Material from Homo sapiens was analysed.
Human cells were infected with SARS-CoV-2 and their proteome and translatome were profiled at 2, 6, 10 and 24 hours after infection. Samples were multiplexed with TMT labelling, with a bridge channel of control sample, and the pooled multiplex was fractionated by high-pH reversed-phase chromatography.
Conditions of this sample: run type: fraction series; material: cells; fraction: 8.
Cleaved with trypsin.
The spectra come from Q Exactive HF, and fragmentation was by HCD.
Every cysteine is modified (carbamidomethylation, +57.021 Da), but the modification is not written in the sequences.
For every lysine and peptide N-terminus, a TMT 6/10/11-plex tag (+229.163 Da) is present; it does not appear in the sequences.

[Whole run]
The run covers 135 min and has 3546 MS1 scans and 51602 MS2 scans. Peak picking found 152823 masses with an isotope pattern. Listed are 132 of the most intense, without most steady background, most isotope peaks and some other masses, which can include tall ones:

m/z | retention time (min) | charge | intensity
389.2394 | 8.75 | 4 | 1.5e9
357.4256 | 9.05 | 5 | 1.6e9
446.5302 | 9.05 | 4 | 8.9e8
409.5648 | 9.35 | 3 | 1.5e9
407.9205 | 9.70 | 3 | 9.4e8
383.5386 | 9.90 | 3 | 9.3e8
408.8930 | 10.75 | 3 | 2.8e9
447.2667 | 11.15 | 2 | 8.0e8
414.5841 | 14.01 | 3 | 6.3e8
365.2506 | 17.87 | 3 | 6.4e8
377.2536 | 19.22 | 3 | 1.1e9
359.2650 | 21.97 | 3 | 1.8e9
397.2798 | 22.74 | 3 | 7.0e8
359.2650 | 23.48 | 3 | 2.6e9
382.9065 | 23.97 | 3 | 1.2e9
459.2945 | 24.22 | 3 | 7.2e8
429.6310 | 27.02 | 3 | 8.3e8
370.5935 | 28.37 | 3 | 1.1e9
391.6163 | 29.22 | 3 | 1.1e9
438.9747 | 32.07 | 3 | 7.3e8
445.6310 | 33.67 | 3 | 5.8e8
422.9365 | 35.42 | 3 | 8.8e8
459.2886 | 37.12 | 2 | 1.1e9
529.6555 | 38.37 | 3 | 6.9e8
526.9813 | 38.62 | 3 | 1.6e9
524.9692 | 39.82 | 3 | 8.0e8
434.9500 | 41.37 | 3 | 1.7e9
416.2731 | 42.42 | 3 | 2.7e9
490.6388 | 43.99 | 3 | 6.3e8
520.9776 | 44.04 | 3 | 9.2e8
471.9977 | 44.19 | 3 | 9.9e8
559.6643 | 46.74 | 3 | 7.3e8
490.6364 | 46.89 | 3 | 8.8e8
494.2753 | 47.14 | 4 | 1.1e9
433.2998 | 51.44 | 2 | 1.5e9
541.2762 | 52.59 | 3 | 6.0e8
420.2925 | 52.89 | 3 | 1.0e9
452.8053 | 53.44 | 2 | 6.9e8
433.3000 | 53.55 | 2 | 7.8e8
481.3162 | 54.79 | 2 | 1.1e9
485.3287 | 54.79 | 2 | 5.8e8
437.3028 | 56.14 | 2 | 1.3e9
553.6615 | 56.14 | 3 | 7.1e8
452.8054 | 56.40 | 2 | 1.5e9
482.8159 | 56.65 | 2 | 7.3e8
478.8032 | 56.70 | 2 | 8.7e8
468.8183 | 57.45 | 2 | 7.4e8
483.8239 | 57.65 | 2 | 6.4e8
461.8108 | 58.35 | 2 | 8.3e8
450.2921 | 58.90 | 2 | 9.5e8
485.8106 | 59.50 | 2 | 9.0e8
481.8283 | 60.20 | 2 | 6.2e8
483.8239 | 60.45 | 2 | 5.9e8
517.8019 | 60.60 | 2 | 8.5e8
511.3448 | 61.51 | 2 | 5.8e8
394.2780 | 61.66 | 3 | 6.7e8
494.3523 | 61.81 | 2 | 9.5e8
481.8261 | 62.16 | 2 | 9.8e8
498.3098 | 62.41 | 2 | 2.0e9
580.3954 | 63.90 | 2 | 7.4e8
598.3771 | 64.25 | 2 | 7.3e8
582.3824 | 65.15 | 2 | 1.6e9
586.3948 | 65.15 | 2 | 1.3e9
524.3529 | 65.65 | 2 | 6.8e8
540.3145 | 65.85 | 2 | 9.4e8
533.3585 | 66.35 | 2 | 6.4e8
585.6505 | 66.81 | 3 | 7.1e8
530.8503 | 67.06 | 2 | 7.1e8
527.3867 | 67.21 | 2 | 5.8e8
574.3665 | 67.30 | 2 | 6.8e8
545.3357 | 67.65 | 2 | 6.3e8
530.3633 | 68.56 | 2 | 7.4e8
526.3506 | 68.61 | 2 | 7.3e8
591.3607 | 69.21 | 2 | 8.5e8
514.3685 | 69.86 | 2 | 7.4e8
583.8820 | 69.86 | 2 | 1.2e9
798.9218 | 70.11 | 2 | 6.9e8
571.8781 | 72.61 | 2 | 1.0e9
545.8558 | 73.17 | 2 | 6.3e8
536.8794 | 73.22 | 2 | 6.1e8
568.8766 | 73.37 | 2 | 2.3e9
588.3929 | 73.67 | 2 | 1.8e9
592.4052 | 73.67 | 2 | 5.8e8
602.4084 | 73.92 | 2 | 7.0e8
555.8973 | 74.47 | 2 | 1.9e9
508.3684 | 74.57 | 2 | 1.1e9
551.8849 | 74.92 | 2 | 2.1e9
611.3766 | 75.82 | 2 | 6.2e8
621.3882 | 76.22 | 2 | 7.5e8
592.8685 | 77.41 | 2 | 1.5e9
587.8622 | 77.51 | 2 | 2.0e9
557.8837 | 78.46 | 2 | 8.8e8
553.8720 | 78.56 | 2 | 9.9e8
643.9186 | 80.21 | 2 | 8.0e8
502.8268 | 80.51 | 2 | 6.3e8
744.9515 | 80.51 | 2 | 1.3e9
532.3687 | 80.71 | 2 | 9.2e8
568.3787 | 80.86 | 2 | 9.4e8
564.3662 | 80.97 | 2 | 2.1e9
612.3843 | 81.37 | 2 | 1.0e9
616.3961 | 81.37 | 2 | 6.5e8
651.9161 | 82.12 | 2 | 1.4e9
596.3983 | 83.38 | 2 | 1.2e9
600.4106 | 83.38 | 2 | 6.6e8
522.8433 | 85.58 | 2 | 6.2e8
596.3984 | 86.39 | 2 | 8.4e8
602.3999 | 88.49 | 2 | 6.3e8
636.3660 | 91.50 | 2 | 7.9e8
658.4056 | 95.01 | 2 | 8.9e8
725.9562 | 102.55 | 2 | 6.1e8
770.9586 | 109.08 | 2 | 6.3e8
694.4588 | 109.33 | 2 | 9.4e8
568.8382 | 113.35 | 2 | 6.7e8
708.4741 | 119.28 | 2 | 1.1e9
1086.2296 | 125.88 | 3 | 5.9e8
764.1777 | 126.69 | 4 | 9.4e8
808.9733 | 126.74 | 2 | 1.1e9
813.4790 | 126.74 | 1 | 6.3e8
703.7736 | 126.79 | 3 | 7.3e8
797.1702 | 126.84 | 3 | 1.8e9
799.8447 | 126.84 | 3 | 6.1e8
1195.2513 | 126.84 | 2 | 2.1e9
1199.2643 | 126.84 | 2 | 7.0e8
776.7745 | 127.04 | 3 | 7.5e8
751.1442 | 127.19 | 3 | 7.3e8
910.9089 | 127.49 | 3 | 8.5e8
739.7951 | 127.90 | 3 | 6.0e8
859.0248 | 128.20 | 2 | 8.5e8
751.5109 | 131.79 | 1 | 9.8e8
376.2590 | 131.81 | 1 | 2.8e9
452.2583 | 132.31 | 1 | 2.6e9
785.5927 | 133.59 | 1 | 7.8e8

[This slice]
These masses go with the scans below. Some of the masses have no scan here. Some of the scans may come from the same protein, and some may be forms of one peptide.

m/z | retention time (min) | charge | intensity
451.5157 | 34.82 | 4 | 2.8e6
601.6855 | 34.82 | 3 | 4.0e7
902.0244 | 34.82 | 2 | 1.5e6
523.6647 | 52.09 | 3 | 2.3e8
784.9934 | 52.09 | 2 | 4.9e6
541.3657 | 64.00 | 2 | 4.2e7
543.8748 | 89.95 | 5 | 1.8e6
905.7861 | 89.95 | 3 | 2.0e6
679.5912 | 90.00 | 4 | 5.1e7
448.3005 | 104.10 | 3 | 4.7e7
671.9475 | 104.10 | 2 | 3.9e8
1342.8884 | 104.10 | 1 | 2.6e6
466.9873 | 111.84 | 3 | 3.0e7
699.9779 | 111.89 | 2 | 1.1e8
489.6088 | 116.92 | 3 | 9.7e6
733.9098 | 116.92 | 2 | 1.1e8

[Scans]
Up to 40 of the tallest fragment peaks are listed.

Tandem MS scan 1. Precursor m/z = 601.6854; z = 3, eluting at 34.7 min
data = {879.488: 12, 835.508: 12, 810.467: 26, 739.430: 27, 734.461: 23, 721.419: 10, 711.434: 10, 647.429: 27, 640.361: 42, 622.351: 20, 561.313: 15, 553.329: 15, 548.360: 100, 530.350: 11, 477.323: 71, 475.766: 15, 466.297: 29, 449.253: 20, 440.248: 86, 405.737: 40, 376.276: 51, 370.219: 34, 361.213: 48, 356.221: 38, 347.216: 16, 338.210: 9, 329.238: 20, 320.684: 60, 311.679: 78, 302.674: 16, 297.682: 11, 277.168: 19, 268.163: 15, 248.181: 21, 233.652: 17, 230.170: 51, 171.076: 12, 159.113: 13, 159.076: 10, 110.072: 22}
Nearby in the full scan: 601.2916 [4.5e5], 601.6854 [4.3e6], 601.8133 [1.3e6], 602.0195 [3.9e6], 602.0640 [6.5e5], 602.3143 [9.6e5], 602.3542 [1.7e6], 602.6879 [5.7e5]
Ion assignments:
376.28	y1 +K
477.32	y2 +T
548.36	y3 +A
647.43	y4 +V
734.46	y5 +S
835.51	y6 +T
329.24	b1 +V
466.30	b2 +H
233.65	b2++
553.33	b3 +S
277.17	b3++
640.36	b4 +S
320.68	b4++
739.43	b5 +V
370.22	b5++
810.47	b6 +A
405.74	b6++
449.25	b7++ +S
530.35	y3-H2O
268.16	b3-H2O++
622.35	b4-H2O
311.68	b4-H2O++
721.42	b5-H2O
361.21	b5-H2O++
879.49	b7-H2O
440.25	b7-H2O++
475.77	b8-H2O++
711.43	a5
159.08	int AS
110.07	imm H
230.17	cleaved tag
Possible identities:
  VHSSVASATSVATK (0.99)

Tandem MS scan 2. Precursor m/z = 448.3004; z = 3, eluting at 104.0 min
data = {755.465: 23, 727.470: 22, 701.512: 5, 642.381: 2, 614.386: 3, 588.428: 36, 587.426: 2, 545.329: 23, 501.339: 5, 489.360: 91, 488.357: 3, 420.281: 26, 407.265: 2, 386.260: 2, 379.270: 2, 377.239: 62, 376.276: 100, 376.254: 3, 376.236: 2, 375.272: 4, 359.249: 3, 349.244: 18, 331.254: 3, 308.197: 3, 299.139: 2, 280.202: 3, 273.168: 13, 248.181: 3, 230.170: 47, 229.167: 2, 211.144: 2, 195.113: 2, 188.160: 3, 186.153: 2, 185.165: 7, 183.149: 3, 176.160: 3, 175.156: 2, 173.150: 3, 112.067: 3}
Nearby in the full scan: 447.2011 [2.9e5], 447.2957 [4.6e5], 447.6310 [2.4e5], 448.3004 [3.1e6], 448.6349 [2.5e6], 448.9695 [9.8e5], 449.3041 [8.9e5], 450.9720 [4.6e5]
Ion assignments:
376.28	y1 +K
489.36	y2 +I
588.43	y3 +V
701.51	y4 +L
377.24	b1 +F
545.33	b3 +AP
642.38	b4 +P
755.47	b5 +L
359.25	y1-NH3
349.24	a1
420.28	a2
614.39	a4
727.47	a5
183.15	int PL-CO
195.11	int PP
211.14	int PL
308.20	int PPL
407.27	int PPLV
230.17	cleaved tag
Possible identities:
  FAPPLVIK (0.99)

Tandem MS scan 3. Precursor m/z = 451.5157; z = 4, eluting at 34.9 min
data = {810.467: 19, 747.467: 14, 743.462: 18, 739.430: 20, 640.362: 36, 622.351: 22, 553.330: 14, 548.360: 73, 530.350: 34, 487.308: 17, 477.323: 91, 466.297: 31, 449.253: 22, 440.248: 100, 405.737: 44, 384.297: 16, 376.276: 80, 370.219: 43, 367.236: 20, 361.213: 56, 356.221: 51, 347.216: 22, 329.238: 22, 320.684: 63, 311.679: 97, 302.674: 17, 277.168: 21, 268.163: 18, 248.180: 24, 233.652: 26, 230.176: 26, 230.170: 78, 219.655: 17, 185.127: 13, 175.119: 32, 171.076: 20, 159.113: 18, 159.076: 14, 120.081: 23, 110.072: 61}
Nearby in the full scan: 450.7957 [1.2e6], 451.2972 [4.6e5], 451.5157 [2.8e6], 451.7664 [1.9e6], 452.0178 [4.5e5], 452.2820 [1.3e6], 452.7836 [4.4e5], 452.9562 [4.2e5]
Same neutral mass as scan 1, at another charge and at about the same time. Shared peaks include that scan's b5, b5++, b6, b6++, b7++, y1, y2 and y3.
Ion assignments:
376.28	y1 +K
477.32	y2 +T
548.36	y3 +A
329.24	b1 +V
466.30	b2 +H
233.65	b2++
553.33	b3 +S
277.17	b3++
640.36	b4 +S
320.68	b4++
739.43	b5 +V
370.22	b5++
810.47	b6 +A
405.74	b6++
449.25	b7++ +S
530.35	y3-H2O
268.16	b3-H2O++
622.35	b4-H2O
311.68	b4-H2O++
361.21	b5-H2O++
440.25	b7-H2O++
159.08	int AS
110.07	imm H
230.17	cleaved tag
Possible identities:
  VHSSVASATSVATK (0.99)

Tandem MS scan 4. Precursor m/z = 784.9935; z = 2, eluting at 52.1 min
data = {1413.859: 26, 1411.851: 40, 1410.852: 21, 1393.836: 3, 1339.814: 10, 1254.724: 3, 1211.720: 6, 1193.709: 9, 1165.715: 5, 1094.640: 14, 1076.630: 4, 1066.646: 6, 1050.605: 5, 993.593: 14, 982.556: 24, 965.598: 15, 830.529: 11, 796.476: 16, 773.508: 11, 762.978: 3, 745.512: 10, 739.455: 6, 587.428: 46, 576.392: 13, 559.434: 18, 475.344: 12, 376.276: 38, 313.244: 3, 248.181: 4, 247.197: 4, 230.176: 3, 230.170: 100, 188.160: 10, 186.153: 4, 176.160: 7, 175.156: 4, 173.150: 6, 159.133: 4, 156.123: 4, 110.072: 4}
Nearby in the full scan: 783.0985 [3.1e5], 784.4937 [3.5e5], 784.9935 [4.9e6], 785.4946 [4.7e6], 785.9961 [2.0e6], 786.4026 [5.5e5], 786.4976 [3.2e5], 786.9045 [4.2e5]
Ion assignments:
376.28	y1 +K
475.34	y2 +V
576.39	y3 +T
739.46	y4 +Y
796.48	y5 +G
982.56	y6 +W
587.43	b1 +K
773.51	b2 +W
830.53	b3 +G
993.59	b4 +Y
1094.64	b5 +T
1193.71	b6 +V
1076.63	b5-H2O
559.43	a1
745.51	a2
965.60	a4
1066.65	a5
1165.72	a6
230.17	cleaved tag
Possible identities:
  KWGYTVK (0.99)

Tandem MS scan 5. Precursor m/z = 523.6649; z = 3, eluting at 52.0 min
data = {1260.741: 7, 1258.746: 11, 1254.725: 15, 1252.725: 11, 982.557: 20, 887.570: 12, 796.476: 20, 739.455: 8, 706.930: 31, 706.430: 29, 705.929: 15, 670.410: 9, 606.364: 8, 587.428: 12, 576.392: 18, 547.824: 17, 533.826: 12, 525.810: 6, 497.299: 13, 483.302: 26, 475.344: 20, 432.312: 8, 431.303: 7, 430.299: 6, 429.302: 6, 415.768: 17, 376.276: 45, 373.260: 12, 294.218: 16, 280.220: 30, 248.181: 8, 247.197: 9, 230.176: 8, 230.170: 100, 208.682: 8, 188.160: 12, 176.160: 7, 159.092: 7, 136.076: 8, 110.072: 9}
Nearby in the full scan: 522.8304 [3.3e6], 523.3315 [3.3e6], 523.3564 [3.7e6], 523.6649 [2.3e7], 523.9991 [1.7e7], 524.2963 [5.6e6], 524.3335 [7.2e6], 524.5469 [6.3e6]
Same neutral mass as scan 4, at another charge and at about the same time. Shared peaks include that scan's b1, y1, y2, y3, y4, y5 and y6.
Ion assignments:
376.28	y1 +K
475.34	y2 +V
576.39	y3 +T
739.46	y4 +Y
796.48	y5 +G
982.56	y6 +W
587.43	b1 +K
294.22	b1++
415.77	b3++ +WG
497.30	b4++ +Y
547.82	b5++ +T
136.08	imm Y
159.09	imm W
230.17	cleaved tag
Possible identities:
  KWGYTVK (0.99)

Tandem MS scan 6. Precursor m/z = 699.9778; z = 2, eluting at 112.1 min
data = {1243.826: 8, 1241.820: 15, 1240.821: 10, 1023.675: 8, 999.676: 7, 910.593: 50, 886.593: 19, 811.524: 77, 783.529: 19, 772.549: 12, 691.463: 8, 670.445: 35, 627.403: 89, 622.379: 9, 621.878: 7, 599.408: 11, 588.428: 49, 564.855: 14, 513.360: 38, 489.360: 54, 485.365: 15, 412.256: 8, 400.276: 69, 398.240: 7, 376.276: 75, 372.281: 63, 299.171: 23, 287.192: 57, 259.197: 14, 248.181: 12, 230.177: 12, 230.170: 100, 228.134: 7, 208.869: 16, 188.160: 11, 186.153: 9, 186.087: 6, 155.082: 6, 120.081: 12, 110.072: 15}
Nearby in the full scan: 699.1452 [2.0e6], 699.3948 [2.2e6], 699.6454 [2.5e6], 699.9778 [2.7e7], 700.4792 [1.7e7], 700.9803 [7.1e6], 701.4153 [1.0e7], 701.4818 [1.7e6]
Ion assignments:
376.28	y1 +K
489.36	y2 +I
588.43	y3 +V
772.55	y5 +AI
886.59	y6 +N
999.68	y7 +L
287.19	b1 +G
400.28	b2 +L
513.36	b3 +L
627.40	b4 +N
811.52	b6 +AI
910.59	b7 +V
1023.68	b8 +I
259.20	a1
372.28	a2
485.37	a3
599.41	a4
783.53	a6
691.46	p-NH3++
186.09	int NA
228.13	int LN
299.17	int LNA
398.24	int NAIV
412.26	int LLNA
230.17	cleaved tag
Possible identities:
  GLLNAIVIK (0.99)

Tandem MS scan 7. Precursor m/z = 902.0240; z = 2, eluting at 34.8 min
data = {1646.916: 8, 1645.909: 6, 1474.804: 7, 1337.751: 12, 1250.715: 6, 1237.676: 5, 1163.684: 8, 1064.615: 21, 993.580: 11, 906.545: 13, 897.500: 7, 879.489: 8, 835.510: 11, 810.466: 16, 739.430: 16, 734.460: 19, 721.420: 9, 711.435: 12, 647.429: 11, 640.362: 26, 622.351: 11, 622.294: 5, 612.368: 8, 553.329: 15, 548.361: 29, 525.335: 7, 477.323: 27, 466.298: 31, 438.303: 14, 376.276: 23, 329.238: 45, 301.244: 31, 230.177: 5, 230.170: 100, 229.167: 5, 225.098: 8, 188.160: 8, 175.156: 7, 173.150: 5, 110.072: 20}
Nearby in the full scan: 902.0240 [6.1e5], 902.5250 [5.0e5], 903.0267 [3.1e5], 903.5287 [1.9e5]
Same neutral mass as scan 3, at another charge and at about the same time. The peaks in common include that scan's b2, b3, b4, b5, b6, y1, y2 and y3.
Ion assignments:
376.28	y1 +K
477.32	y2 +T
548.36	y3 +A
647.43	y4 +V
734.46	y5 +S
835.51	y6 +T
906.55	y7 +A
993.58	y8 +S
1064.62	y9 +A
1163.68	y10 +V
1250.72	y11 +S
1337.75	y12 +S
1474.80	y13 +H
329.24	b1 +V
466.30	b2 +H
553.33	b3 +S
640.36	b4 +S
739.43	b5 +V
810.47	b6 +A
897.50	b7 +S
622.35	b4-H2O
721.42	b5-H2O
879.49	b7-H2O
1237.68	b11-H2O
301.24	a1
438.30	a2
525.34	a3
612.37	a4
711.44	a5
225.10	int HS
110.07	imm H
230.17	cleaved tag
Possible identities:
  VHSSVASATSVATK (0.99)

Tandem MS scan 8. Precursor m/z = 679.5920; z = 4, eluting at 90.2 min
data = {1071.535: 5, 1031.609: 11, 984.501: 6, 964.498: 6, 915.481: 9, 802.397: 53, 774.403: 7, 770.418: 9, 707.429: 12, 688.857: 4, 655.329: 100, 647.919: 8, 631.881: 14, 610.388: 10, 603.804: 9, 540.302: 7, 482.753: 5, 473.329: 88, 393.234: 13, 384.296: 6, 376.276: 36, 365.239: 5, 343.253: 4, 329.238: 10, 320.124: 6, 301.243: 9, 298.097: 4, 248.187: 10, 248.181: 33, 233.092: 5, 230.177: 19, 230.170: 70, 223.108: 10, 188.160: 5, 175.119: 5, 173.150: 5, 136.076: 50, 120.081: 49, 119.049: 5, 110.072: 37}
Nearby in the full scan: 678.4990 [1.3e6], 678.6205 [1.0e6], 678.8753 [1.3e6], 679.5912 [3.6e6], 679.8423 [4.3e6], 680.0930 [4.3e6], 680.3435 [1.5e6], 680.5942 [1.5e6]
Ion assignments:
376.28	y1 +K
473.33	y2 +P
610.39	y3 +H
770.42	y4 +C
964.50	y6 +GH
482.75	y6++
603.80	y8++ +NQ
688.86	y10++ +AV
393.23	b1 +Y
540.30	b2 +F
655.33	b3 +D
802.40	b4 +F
915.48	b5 +L
984.50	b6-H2O
1071.54	b7-H2O
365.24	a1
774.40	a4
298.10	int HC
110.07	imm H
120.08	imm F
136.08	imm Y
230.17	cleaved tag
Possible identities:
  YFDFLSSYSAVNQGHCHPK (0.99)

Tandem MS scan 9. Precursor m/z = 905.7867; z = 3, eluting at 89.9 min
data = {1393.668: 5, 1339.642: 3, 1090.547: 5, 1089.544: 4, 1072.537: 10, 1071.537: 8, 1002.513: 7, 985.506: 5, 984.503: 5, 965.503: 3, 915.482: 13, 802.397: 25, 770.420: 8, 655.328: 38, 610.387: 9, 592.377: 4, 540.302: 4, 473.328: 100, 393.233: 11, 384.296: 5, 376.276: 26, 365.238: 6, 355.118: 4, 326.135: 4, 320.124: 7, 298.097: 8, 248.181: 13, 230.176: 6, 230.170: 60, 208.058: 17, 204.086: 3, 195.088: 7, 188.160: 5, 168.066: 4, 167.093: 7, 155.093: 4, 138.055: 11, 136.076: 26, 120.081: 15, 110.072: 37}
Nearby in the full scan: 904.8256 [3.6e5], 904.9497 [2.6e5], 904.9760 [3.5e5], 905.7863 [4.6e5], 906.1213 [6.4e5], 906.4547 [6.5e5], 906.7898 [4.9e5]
The same neutral mass as scan 8, in a different charge state and at about the same time. Recurring here: that scan's b2, b3, b4, b5, y1, y2, y3 and y4.
Ion assignments:
376.28	y1 +K
473.33	y2 +P
610.39	y3 +H
770.42	y4 +C
393.23	b1 +Y
540.30	b2 +F
655.33	b3 +D
802.40	b4 +F
915.48	b5 +L
1002.51	b6 +S
1089.54	b7 +S
1339.64	b9 +YS
592.38	y3-H2O
984.50	b6-H2O
1071.54	b7-H2O
365.24	a1
167.09	int GH-CO
195.09	int GH
298.10	int HC
355.12	int GHC
110.07	imm H
120.08	imm F
136.08	imm Y
230.17	cleaved tag
985.51	b6-H2O 13C
1072.54	b7-H2O 13C
1090.55	b7 13C
Possible identities:
  YFDFLSSYSAVNQGHCHPK (0.99)

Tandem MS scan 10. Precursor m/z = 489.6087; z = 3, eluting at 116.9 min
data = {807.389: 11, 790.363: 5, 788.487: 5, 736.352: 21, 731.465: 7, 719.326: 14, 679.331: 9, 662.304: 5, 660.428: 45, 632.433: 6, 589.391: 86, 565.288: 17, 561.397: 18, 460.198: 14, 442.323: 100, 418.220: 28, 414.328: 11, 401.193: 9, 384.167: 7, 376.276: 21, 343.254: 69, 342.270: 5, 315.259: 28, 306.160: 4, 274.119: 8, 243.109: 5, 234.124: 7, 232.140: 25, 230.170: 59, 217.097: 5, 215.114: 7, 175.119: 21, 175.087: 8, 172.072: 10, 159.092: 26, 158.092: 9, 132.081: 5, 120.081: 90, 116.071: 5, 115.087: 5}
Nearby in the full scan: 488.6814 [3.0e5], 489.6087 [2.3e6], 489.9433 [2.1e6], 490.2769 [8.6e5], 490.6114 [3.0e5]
Ion assignments:
175.12	y1 +R
232.14	y2 +G
418.22	y3 +W
565.29	y4 +F
679.33	y5 +N
736.35	y6 +G
807.39	y7 +A
343.25	b1 +I
442.32	b2 +V
589.39	b3 +F
660.43	b4 +A
731.47	b5 +A
788.49	b6 +G
158.09	y1-NH3
215.11	y2-NH3
401.19	y3-NH3
662.30	y5-NH3
719.33	y6-NH3
790.36	y7-NH3
315.26	a1
414.33	a2
561.40	a3
632.43	a4
172.07	int GN
243.11	int AGN
120.08	imm F
159.09	imm W
230.17	cleaved tag
Possible identities:
  IVFAAGNFWGR (0.99)

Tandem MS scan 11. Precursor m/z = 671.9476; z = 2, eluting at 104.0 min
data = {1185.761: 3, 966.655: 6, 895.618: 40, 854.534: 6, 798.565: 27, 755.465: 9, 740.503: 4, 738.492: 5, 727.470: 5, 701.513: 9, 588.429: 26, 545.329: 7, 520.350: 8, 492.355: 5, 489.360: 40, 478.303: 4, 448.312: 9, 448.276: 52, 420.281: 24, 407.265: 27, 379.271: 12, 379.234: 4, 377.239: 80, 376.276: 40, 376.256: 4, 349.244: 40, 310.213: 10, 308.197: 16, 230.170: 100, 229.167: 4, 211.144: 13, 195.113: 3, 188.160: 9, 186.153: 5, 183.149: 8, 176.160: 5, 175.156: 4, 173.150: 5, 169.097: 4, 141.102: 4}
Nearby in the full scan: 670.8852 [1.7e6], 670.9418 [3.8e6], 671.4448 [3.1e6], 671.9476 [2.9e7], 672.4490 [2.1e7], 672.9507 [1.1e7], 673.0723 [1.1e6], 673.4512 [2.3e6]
The same neutral mass as scan 2, at another charge and at about the same time. The peaks in common include that scan's b1, b3, b5, y1, y2, y3 and y4.
Ion assignments:
376.28	y1 +K
489.36	y2 +I
588.43	y3 +V
701.51	y4 +L
798.57	y5 +P
895.62	y6 +P
448.31	y6++
966.66	y7 +A
377.24	b1 +F
448.28	b2 +A
545.33	b3 +P
755.47	b5 +PL
854.53	b6 +V
349.24	a1
420.28	a2
727.47	a5
141.10	int AP-CO
169.10	int AP
183.15	int PL-CO
195.11	int PP
211.14	int PL
308.20	int PPL
310.21	int PLV
379.23	int APPL
407.27	int PPLV
520.35	int PPLVI
230.17	cleaved tag
Possible identities:
  FAPPLVIK (0.99)

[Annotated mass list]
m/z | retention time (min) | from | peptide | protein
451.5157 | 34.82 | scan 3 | VHSSVASATSVATK | OAT
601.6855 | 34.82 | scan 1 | VHSSVASATSVATK | OAT
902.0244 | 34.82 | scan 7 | VHSSVASATSVATK | OAT
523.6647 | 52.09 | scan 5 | KWGYTVK | OAT
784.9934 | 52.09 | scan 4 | KWGYTVK | OAT
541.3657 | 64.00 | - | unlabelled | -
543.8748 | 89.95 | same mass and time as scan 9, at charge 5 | YFDFLSSYSAVNQGHCHPK | OAT
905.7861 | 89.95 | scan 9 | YFDFLSSYSAVNQGHCHPK | OAT
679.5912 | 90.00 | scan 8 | YFDFLSSYSAVNQGHCHPK | OAT
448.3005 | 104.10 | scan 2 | FAPPLVIK | OAT
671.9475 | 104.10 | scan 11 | FAPPLVIK | OAT
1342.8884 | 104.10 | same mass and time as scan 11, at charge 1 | FAPPLVIK | OAT
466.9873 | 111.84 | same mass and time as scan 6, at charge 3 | GLLNAIVIK | OAT
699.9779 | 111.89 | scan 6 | GLLNAIVIK | OAT
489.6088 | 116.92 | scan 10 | IVFAAGNFWGR | OAT
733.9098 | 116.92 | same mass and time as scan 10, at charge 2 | IVFAAGNFWGR | OAT

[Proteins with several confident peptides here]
- Scans 1, 2, 3, 4, 5, 6, 7, 8, 9, 10 and 11: 6 peptides of Ornithine aminotransferase, mitochondrial (OAT, P04181). These scans cover residues 18-31, 78-96, 155-161, 170-180, 375-383 and 414-421 of its 439 residues.